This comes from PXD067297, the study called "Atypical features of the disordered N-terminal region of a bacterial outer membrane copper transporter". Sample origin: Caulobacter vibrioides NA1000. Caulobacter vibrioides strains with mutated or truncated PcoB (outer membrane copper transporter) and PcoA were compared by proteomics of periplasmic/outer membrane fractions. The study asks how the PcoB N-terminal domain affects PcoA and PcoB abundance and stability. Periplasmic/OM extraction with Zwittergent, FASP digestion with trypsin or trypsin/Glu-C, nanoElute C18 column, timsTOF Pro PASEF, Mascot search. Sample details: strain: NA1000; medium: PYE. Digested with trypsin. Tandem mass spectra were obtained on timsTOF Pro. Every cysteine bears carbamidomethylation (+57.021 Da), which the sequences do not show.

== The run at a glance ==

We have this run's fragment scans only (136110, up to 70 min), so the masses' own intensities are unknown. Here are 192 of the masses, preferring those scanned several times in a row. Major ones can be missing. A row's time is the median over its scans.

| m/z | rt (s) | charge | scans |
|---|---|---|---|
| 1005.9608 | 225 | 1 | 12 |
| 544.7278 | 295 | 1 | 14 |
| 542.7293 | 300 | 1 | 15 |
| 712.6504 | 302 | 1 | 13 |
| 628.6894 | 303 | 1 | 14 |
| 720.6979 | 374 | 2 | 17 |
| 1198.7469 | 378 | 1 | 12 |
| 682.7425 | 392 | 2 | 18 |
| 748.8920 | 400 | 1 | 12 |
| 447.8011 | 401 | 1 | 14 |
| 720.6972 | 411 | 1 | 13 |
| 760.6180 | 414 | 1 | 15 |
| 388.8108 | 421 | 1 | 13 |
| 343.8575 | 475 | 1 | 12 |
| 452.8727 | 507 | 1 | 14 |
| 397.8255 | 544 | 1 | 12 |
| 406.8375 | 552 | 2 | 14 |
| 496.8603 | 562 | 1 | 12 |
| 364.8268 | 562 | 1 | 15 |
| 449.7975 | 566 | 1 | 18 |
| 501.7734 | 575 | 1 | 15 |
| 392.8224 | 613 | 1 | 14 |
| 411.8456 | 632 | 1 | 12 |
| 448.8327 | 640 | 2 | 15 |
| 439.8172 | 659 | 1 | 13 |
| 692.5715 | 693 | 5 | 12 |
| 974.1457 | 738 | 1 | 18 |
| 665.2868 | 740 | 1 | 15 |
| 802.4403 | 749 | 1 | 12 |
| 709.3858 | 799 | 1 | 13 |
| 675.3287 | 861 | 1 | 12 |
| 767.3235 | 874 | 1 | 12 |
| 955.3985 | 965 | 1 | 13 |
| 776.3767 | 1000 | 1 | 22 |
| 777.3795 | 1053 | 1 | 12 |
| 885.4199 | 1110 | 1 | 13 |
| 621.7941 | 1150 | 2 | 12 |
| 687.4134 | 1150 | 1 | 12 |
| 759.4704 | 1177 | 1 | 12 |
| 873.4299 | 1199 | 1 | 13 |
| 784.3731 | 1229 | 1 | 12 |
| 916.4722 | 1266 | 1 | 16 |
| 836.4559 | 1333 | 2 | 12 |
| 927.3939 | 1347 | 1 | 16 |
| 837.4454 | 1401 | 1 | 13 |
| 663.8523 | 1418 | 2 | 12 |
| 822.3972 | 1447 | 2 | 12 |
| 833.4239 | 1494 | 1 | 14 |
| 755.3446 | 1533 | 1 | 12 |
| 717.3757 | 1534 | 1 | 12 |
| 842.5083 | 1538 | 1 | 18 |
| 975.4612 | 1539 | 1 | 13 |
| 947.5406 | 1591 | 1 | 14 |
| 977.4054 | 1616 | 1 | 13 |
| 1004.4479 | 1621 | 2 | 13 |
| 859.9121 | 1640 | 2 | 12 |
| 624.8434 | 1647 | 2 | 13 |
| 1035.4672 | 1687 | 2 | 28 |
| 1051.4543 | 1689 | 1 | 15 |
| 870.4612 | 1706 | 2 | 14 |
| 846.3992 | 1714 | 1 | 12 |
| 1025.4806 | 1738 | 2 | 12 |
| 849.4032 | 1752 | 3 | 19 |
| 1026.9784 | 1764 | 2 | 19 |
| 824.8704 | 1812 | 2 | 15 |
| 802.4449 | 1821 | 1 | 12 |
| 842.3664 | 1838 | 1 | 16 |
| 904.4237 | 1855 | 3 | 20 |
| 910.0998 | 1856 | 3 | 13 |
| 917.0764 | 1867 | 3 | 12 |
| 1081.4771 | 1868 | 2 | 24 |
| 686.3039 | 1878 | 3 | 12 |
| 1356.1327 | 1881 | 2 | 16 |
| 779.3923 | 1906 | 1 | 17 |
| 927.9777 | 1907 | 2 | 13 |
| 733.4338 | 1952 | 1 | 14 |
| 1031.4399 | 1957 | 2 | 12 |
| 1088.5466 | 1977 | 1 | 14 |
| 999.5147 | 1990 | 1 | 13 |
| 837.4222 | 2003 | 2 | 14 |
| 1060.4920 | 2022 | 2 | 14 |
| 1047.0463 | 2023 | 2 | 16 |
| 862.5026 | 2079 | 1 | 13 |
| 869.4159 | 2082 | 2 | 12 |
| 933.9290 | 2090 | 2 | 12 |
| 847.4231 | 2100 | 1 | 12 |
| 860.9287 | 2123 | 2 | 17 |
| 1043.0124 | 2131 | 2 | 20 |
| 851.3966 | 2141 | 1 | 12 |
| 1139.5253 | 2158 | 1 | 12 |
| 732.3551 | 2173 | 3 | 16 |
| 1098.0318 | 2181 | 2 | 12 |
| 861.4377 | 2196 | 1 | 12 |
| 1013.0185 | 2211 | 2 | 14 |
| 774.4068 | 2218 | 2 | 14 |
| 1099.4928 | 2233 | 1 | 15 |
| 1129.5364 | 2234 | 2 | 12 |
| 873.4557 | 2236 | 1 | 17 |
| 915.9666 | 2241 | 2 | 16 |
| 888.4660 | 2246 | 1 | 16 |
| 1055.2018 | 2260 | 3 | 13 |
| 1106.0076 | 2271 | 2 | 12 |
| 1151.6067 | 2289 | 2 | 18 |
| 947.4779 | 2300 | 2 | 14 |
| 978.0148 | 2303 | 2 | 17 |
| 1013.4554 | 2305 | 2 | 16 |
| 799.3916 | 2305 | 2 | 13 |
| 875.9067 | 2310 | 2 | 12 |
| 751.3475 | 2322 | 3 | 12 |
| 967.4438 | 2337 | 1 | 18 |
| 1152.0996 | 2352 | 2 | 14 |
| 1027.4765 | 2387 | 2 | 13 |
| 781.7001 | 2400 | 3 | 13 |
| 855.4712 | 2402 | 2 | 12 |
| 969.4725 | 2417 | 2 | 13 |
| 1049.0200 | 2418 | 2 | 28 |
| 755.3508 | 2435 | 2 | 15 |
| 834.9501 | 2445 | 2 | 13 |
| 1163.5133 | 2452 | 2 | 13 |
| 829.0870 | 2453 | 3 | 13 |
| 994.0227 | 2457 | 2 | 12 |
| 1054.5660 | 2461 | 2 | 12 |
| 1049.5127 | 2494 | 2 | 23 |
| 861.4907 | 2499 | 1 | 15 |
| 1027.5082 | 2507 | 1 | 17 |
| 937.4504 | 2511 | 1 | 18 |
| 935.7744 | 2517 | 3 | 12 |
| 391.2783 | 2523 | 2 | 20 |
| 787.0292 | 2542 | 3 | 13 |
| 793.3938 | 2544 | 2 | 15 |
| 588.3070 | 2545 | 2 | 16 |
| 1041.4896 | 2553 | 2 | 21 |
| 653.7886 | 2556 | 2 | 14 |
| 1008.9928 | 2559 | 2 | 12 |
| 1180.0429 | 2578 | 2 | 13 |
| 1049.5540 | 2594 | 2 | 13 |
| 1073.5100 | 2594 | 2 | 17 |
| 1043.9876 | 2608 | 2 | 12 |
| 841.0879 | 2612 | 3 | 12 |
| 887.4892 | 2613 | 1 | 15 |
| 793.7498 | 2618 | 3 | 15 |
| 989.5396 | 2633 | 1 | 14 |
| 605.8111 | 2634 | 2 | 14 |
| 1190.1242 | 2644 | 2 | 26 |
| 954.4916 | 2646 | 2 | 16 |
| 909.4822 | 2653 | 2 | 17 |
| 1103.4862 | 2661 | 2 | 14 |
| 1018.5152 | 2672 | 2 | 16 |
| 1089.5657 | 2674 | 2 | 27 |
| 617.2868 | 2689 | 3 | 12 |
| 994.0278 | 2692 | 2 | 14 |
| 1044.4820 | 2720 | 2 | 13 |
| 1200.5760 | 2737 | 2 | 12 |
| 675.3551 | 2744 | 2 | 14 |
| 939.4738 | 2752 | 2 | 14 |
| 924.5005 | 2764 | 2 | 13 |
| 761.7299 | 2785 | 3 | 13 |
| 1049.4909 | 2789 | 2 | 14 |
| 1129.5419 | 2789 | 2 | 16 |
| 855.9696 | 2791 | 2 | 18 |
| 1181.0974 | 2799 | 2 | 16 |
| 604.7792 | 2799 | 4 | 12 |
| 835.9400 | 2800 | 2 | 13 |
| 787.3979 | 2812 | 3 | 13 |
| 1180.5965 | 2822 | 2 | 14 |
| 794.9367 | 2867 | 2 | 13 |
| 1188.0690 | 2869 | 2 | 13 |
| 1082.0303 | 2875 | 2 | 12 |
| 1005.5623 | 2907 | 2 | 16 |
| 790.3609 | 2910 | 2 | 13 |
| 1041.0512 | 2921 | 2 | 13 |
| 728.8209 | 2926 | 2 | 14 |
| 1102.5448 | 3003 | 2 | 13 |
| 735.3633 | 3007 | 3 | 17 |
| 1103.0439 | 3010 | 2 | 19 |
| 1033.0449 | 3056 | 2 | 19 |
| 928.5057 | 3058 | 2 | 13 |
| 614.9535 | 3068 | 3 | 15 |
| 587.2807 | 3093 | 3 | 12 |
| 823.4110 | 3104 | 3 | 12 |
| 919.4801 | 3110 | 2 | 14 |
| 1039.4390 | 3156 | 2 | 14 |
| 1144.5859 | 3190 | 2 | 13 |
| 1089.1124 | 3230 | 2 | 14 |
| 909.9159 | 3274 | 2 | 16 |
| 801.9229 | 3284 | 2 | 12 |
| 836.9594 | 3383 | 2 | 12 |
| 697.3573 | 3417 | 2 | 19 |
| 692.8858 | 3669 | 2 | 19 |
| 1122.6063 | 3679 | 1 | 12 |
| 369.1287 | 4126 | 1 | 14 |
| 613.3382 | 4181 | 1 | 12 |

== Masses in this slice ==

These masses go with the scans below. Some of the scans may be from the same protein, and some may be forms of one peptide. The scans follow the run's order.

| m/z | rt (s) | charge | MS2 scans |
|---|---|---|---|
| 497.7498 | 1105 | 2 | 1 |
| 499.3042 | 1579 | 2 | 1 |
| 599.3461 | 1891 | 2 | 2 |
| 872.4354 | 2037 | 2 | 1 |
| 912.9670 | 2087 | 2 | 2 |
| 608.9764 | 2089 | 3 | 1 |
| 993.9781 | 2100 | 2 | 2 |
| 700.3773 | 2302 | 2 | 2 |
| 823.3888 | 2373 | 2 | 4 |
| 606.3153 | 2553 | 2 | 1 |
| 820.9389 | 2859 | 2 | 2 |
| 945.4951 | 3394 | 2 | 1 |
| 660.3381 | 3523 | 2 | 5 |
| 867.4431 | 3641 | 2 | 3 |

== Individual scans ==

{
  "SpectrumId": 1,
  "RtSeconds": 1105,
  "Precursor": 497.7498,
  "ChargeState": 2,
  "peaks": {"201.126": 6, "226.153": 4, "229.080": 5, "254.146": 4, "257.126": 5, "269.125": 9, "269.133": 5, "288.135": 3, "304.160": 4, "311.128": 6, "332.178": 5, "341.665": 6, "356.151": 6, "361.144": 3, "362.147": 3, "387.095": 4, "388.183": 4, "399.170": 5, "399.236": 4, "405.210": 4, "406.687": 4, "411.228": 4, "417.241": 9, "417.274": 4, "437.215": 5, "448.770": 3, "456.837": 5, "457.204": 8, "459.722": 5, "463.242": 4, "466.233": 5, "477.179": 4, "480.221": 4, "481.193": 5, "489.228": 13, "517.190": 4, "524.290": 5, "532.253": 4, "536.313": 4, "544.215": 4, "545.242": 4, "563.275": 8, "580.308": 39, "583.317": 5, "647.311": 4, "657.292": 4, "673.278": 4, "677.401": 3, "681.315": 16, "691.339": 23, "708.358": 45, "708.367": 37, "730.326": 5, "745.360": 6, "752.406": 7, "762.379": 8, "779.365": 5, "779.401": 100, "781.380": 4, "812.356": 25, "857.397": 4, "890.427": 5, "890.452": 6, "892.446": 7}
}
Peak labels: 304.160 (y2 +ER) | 417.241 (y3 +L) | 580.308 (y4 +Y) | 708.367 (y5 +Q) | 779.401 (y6 +A) | 691.339 (b6) | 399.236 (y3-H2O) | 563.275 (y4-NH3) | 762.379 (y6-NH3) | 890.427 (y7-NH3) | 269.125 (b3-H2O) | 405.210 (int(QYL))
Likeliest peptide: SQAQYLER
Estimated probability: 0.99
Other possibilities: none in contention
Source protein: PhoH-like protein (phoH, A0A0H3C556)

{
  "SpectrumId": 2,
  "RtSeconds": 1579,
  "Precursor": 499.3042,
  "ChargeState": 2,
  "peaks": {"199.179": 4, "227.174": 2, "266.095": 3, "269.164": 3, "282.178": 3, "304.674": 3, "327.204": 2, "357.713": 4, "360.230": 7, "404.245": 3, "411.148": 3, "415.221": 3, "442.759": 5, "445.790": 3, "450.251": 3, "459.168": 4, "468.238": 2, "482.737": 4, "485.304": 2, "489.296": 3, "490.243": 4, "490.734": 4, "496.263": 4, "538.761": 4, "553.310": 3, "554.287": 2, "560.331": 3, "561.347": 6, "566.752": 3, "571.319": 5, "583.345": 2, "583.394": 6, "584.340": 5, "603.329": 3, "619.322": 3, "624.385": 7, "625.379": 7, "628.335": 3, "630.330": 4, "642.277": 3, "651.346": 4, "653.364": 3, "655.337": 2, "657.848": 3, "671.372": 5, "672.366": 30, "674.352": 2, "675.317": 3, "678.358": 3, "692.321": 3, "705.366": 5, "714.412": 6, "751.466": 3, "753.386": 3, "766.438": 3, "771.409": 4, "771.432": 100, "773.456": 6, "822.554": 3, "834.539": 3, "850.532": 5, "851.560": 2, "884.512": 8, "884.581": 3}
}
Peak labels: 415.221 (y4) | 571.319 (y5 +R) | 672.366 (y6 +T) | 771.432 (y7 +V) | 884.512 (y8 +I) | 442.759 (y8++) | 227.174 (b2 +LI) | 583.394 (b5 +VTR) | 553.310 (y5-H2O) | 554.287 (y5-NH3) | 655.337 (y6-NH3) | 199.179 (a2)
Likeliest peptide: LIVTRPAVE
Estimated probability: 0.99
Other possibilities: none in contention
Source protein: PhoH-like protein (phoH, A0A0H3C556)

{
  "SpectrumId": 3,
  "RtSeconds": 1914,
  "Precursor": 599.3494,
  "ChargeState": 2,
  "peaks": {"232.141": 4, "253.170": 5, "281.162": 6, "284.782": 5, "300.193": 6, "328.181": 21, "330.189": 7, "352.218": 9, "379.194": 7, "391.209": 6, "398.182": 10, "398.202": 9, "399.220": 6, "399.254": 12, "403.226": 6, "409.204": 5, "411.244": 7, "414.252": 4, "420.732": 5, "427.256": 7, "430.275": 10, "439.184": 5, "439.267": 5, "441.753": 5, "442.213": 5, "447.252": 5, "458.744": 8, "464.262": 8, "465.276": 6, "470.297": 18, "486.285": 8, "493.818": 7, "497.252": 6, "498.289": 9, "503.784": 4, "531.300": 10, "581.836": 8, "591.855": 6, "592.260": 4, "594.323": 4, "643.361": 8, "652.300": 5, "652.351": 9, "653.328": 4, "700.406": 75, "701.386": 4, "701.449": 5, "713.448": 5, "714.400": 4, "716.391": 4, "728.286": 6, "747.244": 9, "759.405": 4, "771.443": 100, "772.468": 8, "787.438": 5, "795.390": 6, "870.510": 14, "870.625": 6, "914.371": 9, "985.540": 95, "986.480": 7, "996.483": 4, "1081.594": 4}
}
Peak labels: 430.275 (y4) | 700.406 (y7 +GNV) | 771.443 (y8 +A) | 870.510 (y9 +V) | 985.540 (y10 +D) | 427.256 (b4) | 498.289 (b5 +A) | 1081.594 (y11-NH3) | 300.193 (a3) | 470.297 (a5) | 399.220 (int(LDVA))
Likeliest peptide: VLDVAGNVAIAR
Estimated probability: 0.90
Other possibilities: none in contention
Source protein: Lumazine-binding domain protein (CCNA_00889, A0A0H3C5U5)

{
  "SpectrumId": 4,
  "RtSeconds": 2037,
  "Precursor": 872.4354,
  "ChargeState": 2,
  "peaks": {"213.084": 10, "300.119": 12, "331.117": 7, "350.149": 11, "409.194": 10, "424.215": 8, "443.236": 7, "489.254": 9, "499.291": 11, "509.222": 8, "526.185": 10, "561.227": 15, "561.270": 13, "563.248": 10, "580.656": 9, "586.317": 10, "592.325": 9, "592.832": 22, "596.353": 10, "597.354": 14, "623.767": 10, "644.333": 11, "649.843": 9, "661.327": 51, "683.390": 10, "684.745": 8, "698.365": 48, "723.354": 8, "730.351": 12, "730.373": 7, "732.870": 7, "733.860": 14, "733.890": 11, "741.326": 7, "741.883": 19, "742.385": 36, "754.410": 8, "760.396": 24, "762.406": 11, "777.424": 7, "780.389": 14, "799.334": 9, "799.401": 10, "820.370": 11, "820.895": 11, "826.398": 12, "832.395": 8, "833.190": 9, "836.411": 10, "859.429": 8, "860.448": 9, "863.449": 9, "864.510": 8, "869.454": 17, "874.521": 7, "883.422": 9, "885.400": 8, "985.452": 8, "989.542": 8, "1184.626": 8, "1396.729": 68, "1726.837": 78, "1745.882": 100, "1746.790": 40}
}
Peak labels: 661.327 (y6) | 760.396 (y7 +V) | 592.325 (y11++) | 649.843 (y12++ +D) | 698.365 (y13++ +P) | 741.883 (y14++ +S) | 561.227 (b5) | 742.385 (y7-H2O) | 732.870 (y14-H2O++) | 300.119 (int(SPD))
Likeliest peptide: FNSPDPVQVVTAEQGR
Estimated probability: 0.85
Other possibilities: none in contention
Source protein: TonB-dependent outer membrane receptor (CCNA_01155, A0A0H3C8S1)

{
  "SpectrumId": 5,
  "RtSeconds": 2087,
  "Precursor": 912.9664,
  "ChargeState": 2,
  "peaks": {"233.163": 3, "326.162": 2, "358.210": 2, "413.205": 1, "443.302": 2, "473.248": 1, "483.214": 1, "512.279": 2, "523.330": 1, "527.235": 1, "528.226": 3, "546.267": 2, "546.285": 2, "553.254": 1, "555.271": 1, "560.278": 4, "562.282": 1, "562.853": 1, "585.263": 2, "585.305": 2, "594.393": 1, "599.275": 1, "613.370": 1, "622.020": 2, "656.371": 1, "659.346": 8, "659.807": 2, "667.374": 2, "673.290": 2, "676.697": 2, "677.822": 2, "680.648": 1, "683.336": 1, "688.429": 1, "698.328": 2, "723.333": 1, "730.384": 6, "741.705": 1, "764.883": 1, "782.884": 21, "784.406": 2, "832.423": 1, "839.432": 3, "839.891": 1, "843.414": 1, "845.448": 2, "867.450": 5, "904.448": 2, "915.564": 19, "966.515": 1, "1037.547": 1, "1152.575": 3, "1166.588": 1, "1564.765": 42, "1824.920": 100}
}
Peak labels: 473.248 (y5) | 560.278 (y6 +S) | 659.346 (y7 +V) | 730.384 (y8 +A) | 867.450 (y9 +H) | 966.515 (y10 +V) | 1037.547 (y11 +A) | 1152.575 (y12 +D) | 677.822 (y14++ +SD) | 1564.765 (y16 +PL) | 782.884 (y16++) | 839.432 (y17++ +L) | 358.210 (b3 +FLP) | 1166.588 (b11) | 233.163 (a2) | 904.448 (parent-NH3++) | 1824.920 (parent) | 413.205 (int(PLSD)) | 528.226 (int(PLSDD))
Likeliest peptide: FLPLSDDAVHAVSGPSGR
Estimated probability: 0.99
Other possibilities: none in contention
Source protein: PhoH-like protein (phoH, A0A0H3C556)

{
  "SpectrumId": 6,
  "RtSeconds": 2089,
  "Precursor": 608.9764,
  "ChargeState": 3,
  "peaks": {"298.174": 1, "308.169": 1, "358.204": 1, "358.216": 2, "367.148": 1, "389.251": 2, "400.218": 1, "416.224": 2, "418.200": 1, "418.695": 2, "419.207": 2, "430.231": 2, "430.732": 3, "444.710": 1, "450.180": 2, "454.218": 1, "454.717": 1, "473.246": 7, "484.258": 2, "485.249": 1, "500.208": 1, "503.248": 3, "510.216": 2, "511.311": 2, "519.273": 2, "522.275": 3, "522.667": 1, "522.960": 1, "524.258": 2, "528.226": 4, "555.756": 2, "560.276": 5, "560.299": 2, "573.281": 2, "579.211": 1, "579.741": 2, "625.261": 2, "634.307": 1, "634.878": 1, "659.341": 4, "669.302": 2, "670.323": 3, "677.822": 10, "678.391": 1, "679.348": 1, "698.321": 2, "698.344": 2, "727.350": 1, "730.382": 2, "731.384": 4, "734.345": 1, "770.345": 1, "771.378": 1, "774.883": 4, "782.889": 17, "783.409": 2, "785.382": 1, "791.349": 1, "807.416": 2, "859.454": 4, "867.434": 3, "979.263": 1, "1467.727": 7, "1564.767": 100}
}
The same neutral mass as scan 5, in a different charge state and at about the same time. Recurring here: scan 5's y5, y6, y7, y8, y9, y14++, y16 and y16++.
Peak labels: 416.224 (y4) | 473.246 (y5 +G) | 560.276 (y6 +S) | 659.341 (y7 +V) | 730.382 (y8 +A) | 867.434 (y9 +H) | 519.273 (y11++ +AV) | 634.307 (y13++ +DD) | 677.822 (y14++ +S) | 1467.727 (y15 +L) | 1564.767 (y16 +P) | 782.889 (y16++) | 358.216 (b3 +FLP) | 669.302 (y14-NH3++) | 298.174 (int(PLS)) | 308.169 (int(AVH)) | 528.226 (int(PLSDD))
Likeliest peptide: FLPLSDDAVHAVSGPSGR
Estimated probability: 0.99
Other possibilities: none in contention
Source protein: PhoH-like protein (phoH, A0A0H3C556)

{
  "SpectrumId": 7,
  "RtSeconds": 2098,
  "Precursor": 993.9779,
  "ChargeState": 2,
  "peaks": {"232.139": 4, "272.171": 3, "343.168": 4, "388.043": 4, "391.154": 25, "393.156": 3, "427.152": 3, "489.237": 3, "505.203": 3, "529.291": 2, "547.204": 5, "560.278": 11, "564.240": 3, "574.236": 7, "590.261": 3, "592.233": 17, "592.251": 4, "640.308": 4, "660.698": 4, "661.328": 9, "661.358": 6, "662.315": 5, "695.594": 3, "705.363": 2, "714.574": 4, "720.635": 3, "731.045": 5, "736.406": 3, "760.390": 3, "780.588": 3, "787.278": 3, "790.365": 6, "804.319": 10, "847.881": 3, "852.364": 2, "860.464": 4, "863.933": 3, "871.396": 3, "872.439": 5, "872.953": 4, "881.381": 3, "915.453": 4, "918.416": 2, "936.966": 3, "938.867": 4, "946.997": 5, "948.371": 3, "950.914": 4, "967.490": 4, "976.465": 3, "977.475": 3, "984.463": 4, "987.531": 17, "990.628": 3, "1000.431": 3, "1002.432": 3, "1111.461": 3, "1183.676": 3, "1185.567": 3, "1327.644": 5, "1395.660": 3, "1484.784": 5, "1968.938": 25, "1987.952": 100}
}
Against scan 4, the neutral mass is about 243.09 Da heavier. Shared peaks include scan 4's y6 and y7. Shifted by that mass: scan 4's b5 to 804.319 (b7 here).
Peak labels: 232.139 (y2 +GR) | 489.237 (y4 +EQ) | 560.278 (y5 +A) | 661.328 (y6 +T) | 760.390 (y7 +V) | 987.531 (y9 +QV) | 872.439 (y16++) | 936.966 (y17++ +E) | 391.154 (b3 +NEF) | 505.203 (b4 +N) | 592.233 (b5 +S) | 804.319 (b7 +PD) | 1000.431 (b9 +PV) | 343.168 (y3-NH3) | 863.933 (y16-NH3++) | 574.236 (b5-H2O) | 787.278 (b7-NH3) | 1111.461 (b10-NH3) | 564.240 (a5)
Likeliest peptide: NEFNSPDPVQVVTAEQGR
Estimated probability: 0.99
Other possibilities: none in contention
Source protein: TonB-dependent outer membrane receptor (CCNA_01155, A0A0H3C8S1)

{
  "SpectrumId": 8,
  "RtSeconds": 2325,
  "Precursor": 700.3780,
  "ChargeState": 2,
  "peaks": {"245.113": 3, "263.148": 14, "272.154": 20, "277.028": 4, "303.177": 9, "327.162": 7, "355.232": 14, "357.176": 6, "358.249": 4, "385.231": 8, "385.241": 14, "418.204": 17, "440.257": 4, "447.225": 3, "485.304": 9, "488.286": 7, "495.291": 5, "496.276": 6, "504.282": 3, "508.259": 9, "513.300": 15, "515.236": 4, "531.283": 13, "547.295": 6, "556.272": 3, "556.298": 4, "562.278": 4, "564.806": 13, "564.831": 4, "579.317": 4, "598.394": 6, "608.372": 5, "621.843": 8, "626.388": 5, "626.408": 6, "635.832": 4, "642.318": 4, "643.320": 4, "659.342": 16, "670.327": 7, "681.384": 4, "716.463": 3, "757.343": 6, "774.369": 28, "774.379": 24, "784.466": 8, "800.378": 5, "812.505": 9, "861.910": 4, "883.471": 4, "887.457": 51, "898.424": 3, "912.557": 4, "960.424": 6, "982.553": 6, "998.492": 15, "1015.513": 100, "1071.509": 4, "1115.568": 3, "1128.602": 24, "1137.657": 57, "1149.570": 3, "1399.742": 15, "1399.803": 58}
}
Peak labels: 303.177 (y2 +QR) | 418.204 (y3 +D) | 531.283 (y4 +L) | 659.342 (y5 +Q) | 774.379 (y6 +D) | 887.457 (y7 +L) | 1015.513 (y8 +Q) | 508.259 (y8++) | 1128.602 (y9 +I) | 564.806 (y9++) | 385.241 (b4) | 513.300 (b5 +Q) | 626.388 (b6 +L) | 982.553 (b9 +DQL) | 642.318 (y5-NH3) | 757.343 (y6-NH3) | 998.492 (y8-NH3) | 556.298 (y9-NH3++) | 495.291 (b5-H2O) | 496.276 (b5-NH3) | 608.372 (b6-H2O) | 485.304 (a5) | 598.394 (a6) | 1399.742 (parent) | 355.232 (int(LIQ)) | 357.176 (int(QLD))
Likeliest peptide: SALIQLDQLDQR
Estimated probability: 0.99
Other possibilities: none in contention
Source protein: Cell division protein FtsQ (ftsQ, B8H082)

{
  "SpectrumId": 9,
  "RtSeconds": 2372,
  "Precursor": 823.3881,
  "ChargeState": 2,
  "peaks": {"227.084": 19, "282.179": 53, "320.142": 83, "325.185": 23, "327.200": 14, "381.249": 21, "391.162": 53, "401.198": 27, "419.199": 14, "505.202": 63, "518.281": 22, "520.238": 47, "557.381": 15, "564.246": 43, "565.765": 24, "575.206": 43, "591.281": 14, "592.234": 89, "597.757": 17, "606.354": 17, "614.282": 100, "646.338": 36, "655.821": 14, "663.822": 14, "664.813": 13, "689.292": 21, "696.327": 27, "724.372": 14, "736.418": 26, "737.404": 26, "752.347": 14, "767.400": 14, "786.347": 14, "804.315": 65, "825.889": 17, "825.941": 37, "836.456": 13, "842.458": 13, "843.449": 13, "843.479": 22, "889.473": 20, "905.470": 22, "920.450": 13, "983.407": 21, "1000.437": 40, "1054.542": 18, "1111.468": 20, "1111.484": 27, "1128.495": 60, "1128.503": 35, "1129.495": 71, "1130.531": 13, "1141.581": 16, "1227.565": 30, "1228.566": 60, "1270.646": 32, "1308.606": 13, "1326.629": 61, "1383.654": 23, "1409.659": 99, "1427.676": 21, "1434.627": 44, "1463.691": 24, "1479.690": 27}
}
Against scan 7, this peptide measures about 341.18 Da lighter. The peaks in common include that scan's b3, b4, b5, b7 and b9. Shifted by that mass: scan 7's y6 to 320.142 (y3 here), y9 to 646.338 (y6 here).
Peak labels: 320.142 (y3 +TAE) | 518.281 (y5 +VV) | 646.338 (y6 +Q) | 842.458 (y8 +PV) | 1054.542 (y10 +PD) | 1141.581 (y11 +S) | 391.162 (b3 +NEF) | 505.202 (b4 +N) | 592.234 (b5 +S) | 689.292 (b6 +P) | 804.315 (b7 +D) | 1000.437 (b9 +PV) | 1128.495 (b10 +Q) | 1227.565 (b11 +V) | 1326.629 (b12 +V) | 1427.676 (b13 +T) | 401.198 (y4-H2O) | 575.206 (b5-NH3) | 983.407 (b9-NH3) | 1111.468 (b10-NH3) | 1308.606 (b12-H2O) | 1409.659 (b13-H2O) | 325.185 (int(PVQ)) | 327.200 (int(VQV)) | 1129.495 (b10 iso1)
Likeliest peptide: NEFNSPDPVQVVTAE
Estimated probability: 0.99
Other possibilities: none in contention
Source protein: TonB-dependent outer membrane receptor (CCNA_01155, A0A0H3C8S1)

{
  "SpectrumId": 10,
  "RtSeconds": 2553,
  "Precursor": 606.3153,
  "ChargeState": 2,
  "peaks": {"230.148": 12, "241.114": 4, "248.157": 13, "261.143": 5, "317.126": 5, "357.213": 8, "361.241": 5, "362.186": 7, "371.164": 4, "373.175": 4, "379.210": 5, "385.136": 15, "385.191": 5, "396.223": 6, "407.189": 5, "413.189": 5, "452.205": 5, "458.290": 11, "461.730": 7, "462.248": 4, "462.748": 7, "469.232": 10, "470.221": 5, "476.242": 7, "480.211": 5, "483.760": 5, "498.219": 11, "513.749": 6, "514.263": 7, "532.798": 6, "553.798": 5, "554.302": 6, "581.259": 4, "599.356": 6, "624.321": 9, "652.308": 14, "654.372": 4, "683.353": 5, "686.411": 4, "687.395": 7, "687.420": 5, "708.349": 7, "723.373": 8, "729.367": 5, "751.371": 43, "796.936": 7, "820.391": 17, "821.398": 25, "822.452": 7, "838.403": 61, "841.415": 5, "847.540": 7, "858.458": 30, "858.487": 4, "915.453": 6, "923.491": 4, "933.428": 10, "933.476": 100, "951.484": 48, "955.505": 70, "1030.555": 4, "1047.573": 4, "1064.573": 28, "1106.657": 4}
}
Peak labels: 261.143 (y2 +LE) | 373.175 (b4) | 581.259 (b6 +AH) | 652.308 (b7 +A) | 751.371 (b8 +V) | 838.403 (b9 +S) | 951.484 (b10 +I) | 476.242 (b10++) | 1064.573 (b11 +L) | 532.798 (b11++) | 820.391 (b9-H2O) | 933.476 (b10-H2O) | 723.373 (a8) | 923.491 (a10) | 379.210 (int(GLAH))
Likeliest peptide: DSGLAHAVSILE
Estimated probability: 0.99
Other possibilities: none in contention
Source protein: PhoH-like protein (phoH, A0A0H3C556)

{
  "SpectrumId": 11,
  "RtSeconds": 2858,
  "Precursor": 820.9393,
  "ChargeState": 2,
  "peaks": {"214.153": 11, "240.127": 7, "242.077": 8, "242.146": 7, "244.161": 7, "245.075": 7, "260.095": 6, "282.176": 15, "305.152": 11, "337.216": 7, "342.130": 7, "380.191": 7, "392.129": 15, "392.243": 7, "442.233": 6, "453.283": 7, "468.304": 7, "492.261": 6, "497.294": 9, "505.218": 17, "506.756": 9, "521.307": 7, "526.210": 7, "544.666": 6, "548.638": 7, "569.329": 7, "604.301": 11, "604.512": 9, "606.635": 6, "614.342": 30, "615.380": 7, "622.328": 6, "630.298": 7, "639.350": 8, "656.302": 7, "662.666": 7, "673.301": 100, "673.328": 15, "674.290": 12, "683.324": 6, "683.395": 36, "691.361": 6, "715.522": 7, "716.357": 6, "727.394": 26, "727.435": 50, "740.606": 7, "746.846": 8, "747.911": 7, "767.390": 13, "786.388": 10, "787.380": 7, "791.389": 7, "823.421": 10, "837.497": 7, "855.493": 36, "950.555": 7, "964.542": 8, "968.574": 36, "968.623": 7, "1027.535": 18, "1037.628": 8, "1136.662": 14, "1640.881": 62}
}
Peak labels: 392.129 (y3 +DEE) | 505.218 (y4 +I) | 673.301 (y6 +PA) | 786.388 (y7 +L) | 1027.535 (y9 +IQ) | 614.342 (b6) | 727.435 (b7 +I) | 855.493 (b8 +Q) | 968.574 (b9 +L) | 1136.662 (b11 +PA) | 950.555 (b9-H2O) | 1640.881 (parent)
Likeliest peptide: LKDGSLIQLPAIDEE
Estimated probability: 0.90
Other possibilities: none in contention
Source protein: Cell division protein FtsQ (ftsQ, B8H082)

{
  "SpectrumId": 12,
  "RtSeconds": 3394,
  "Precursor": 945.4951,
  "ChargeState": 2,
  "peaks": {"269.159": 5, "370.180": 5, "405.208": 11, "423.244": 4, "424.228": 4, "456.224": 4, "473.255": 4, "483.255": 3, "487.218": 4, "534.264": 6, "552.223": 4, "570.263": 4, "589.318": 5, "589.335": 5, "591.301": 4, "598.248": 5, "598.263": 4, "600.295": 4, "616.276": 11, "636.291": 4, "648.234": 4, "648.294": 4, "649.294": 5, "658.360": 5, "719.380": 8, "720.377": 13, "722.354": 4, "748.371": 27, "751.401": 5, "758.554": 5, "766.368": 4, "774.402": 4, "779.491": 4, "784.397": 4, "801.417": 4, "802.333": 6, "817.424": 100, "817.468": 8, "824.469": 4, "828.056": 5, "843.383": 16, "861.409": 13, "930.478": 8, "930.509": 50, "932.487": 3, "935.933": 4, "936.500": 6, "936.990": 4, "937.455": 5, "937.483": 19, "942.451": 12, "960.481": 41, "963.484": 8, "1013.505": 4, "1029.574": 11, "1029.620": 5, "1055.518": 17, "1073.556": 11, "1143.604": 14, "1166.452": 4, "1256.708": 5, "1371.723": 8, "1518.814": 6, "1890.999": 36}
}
Peak labels: 405.208 (y3 +TER) | 589.335 (y5 +AI) | 720.377 (y6 +M) | 817.424 (y7 +P) | 930.509 (y8 +L) | 1029.574 (y9 +V) | 1143.604 (y10 +N) | 1256.708 (y11 +L) | 1371.723 (y12 +D) | 1518.814 (y13 +F) | 861.409 (b9) | 960.481 (b10 +V) | 1073.556 (b11 +L) | 751.401 (y13-NH3++) | 616.276 (b7-H2O) | 843.383 (b9-H2O) | 942.451 (b10-H2O) | 932.487 (a10) | 936.500 (parent-H2O++) | 936.990 (parent-NH3++)
Likeliest peptide: GGVSAFDLNVLPMAITER
Estimated probability: 0.99
Other possibilities: none in contention
Source protein: TonB-dependent outer membrane receptor (CCNA_01155, A0A0H3C8S1)

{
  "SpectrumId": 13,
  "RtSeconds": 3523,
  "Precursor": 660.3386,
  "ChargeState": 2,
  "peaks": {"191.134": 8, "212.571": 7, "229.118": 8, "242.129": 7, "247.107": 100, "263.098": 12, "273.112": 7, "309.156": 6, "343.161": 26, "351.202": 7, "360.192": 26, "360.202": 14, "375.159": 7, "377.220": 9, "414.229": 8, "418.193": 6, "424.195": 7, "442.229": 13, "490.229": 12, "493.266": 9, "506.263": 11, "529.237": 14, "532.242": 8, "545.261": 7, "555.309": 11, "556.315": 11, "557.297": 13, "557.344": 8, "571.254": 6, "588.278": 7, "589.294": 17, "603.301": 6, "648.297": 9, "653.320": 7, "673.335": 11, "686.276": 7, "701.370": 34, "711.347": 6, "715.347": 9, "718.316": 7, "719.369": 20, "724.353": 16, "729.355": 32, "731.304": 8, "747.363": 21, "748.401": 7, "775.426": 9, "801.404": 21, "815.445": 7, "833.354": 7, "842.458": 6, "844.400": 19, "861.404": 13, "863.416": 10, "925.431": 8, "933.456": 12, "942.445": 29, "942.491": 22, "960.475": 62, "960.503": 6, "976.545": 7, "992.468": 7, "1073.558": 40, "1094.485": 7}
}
Against scan 12, this peptide measures about 570.31 Da lighter. Shared peaks include scan 12's b9, b10 and b11. Moved by the same mass: that scan's y7 to 247.107 (y2 here), y8 to 360.192 (y3 here), y12 to 801.404 (y7 here).
Peak labels: 247.107 (y2 +PM) | 360.192 (y3 +L) | 801.404 (y7) | 747.363 (b8) | 861.404 (b9 +N) | 960.475 (b10 +V) | 1073.558 (b11 +L) | 729.355 (b8-H2O) | 719.369 (a8) | 343.161 (int(DLN)) | 442.229 (int(DLNV)) | 490.229 (int(FDLN))
Likeliest peptide: GGVSAFDLNVLPM
Estimated probability: 0.75
Other possibilities: none in contention
Source protein: TonB-dependent outer membrane receptor (CCNA_01155, A0A0H3C8S1), if the peptide is right

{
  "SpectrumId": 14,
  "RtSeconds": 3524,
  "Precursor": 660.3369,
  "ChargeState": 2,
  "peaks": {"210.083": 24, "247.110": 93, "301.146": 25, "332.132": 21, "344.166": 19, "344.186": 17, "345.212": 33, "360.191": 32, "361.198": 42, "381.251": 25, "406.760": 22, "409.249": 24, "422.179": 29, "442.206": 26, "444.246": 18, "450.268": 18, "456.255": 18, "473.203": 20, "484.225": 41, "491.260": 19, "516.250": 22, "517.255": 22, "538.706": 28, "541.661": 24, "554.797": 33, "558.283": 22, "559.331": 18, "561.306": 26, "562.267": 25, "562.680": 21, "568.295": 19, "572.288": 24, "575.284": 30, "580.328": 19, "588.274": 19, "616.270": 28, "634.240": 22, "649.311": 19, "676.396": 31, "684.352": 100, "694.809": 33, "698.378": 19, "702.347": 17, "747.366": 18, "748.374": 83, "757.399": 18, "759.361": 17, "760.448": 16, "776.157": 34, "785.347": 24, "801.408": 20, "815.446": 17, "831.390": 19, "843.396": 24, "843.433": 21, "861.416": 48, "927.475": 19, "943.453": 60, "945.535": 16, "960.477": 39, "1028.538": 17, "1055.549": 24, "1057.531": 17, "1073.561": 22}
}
Against scan 12, this peptide measures about 570.32 Da lighter. Recurring here: scan 12's b9, b10 and b11. Shifted by that mass: scan 12's y7 to 247.110 (y2 here), y8 to 360.191 (y3 here), y12 to 801.408 (y7 here).
Peak labels: 247.110 (y2 +PM) | 360.191 (y3 +L) | 801.408 (y7) | 301.146 (b4) | 747.366 (b8) | 861.416 (b9 +N) | 960.477 (b10 +V) | 1073.561 (b11 +L) | 616.270 (b7-H2O) | 843.396 (b9-H2O) | 943.453 (b10-NH3) | 1055.549 (b11-H2O)
Likeliest peptide: GGVSAFDLNVLPM
Estimated probability: 0.99
Other possibilities: none in contention
Source protein: TonB-dependent outer membrane receptor (CCNA_01155, A0A0H3C8S1)

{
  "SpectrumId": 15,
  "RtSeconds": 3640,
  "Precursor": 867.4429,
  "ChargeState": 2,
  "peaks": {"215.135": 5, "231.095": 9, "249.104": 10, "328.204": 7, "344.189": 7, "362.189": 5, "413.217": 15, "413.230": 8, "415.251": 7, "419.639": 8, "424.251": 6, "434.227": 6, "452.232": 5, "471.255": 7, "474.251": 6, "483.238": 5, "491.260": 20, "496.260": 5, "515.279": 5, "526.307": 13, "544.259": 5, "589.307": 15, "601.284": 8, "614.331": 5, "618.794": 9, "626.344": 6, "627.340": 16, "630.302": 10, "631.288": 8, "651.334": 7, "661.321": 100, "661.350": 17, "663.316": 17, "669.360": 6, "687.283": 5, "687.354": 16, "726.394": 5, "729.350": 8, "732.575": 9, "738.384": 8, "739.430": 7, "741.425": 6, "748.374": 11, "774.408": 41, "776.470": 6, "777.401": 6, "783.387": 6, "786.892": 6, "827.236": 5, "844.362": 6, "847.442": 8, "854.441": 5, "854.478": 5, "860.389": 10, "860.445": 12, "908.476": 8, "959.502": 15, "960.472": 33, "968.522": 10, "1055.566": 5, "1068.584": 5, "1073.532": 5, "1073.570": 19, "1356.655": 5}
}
Compared with scan 12, the neutral mass is about 156.10 Da lighter. Shared peaks include scan 12's b10 and b11. Moved by the same mass: scan 12's y3 to 249.104 (y2 here), y7 to 661.321 (y6 here), y8 to 774.408 (y7 here).
Peak labels: 249.104 (y2 +TE) | 362.189 (y3 +I) | 661.321 (y6 +PMA) | 774.408 (y7 +L) | 960.472 (b10) | 1073.570 (b11 +L) | 231.095 (y2-H2O) | 729.350 (b8-H2O) | 1055.566 (b11-H2O) | 413.217 (int(LPMA)) | 424.251 (int(NVLP))
Likeliest peptide: GGVSAFDLNVLPMAITE
Estimated probability: 0.65
Other possibilities: none in contention
Source protein: TonB-dependent outer membrane receptor (CCNA_01155, A0A0H3C8S1), if the peptide is right

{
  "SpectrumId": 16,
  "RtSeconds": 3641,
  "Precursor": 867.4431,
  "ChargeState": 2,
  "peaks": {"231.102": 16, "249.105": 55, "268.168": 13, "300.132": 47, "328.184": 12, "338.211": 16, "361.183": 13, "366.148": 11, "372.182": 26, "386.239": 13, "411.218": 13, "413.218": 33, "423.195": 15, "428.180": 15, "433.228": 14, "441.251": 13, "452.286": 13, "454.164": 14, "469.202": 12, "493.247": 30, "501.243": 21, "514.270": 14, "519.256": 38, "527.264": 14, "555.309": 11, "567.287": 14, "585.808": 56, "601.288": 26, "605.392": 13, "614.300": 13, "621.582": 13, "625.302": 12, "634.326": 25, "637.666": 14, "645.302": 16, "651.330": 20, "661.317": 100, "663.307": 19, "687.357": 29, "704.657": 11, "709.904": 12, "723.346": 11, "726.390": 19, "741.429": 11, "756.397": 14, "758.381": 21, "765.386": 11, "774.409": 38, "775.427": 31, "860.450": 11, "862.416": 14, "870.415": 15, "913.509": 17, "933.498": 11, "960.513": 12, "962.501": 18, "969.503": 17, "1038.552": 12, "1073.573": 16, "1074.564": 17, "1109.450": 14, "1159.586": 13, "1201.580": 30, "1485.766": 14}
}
Relative to scan 12, the neutral mass is about 156.10 Da lighter. Recurring here: scan 12's b11. Moved by the same mass: scan 12's y3 to 249.105 (y2 here), y5 to 433.228 (y4 here), y7 to 661.317 (y6 here), y8 to 774.409 (y7 here).
Peak labels: 249.105 (y2 +TE) | 433.228 (y4 +AI) | 661.317 (y6 +PM) | 774.409 (y7 +L) | 372.182 (b5) | 519.256 (b6 +F) | 1073.573 (b11) | 1485.766 (b15) | 756.397 (y7-H2O) | 969.503 (y9-H2O) | 501.243 (b6-H2O) | 413.218 (int(LPMA)) | 441.251 (int(VLPM)) | 514.270 (int(PMAIT))
Likeliest peptide: GGVSAFDLNVLPMAITE
Estimated probability: 0.75
Other possibilities: none in contention
Source protein: TonB-dependent outer membrane receptor (CCNA_01155, A0A0H3C8S1), if the peptide is right

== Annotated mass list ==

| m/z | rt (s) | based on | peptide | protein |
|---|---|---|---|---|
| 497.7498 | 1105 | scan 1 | SQAQYLER | phoH |
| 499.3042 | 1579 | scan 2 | LIVTRPAVE | phoH |
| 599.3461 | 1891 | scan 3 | VLDVAGNVAIAR | Lumazine-binding domain protein (A0A0H3C5U5) |
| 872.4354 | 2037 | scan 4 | FNSPDPVQVVTAEQGR | TonB-dependent outer membrane receptor (A0A0H3C8S1) |
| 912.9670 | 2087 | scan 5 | FLPLSDDAVHAVSGPSGR | phoH |
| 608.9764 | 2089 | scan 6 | FLPLSDDAVHAVSGPSGR | phoH |
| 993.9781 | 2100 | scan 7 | NEFNSPDPVQVVTAEQGR | TonB-dependent outer membrane receptor (A0A0H3C8S1) |
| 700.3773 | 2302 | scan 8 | SALIQLDQLDQR | ftsQ |
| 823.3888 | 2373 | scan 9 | NEFNSPDPVQVVTAE | TonB-dependent outer membrane receptor (A0A0H3C8S1) |
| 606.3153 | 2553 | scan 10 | DSGLAHAVSILE | phoH |
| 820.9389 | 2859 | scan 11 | LKDGSLIQLPAIDEE | ftsQ |
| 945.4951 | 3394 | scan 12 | GGVSAFDLNVLPMAITER | TonB-dependent outer membrane receptor (A0A0H3C8S1) |
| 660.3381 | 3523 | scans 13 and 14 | GGVSAFDLNVLPM | TonB-dependent outer membrane receptor (A0A0H3C8S1) |
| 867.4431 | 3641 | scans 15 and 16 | GGVSAFDLNVLPMAITE (uncertain) | TonB-dependent outer membrane receptor (A0A0H3C8S1), if the peptide is right |

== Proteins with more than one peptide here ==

- Scans 1, 2, 5, 6 and 10: 4 peptides of PhoH-like protein (phoH, A0A0H3C556). These scans cover residues 7-24, 108-115, 152-160 and 265-276 of its 314 residues.
- Scans 4, 7, 9, 12 and 14: 5 peptides of TonB-dependent outer membrane receptor (CCNA_01155, A0A0H3C8S1). These scans cover residues 53-70 and 138-155 of its 977 residues. Scans 13, 15 and 16 may belong here too.
- Scans 8 and 11: 2 peptides of Cell division protein FtsQ (ftsQ, B8H082). These scans cover residues 239-265 of its 302 residues.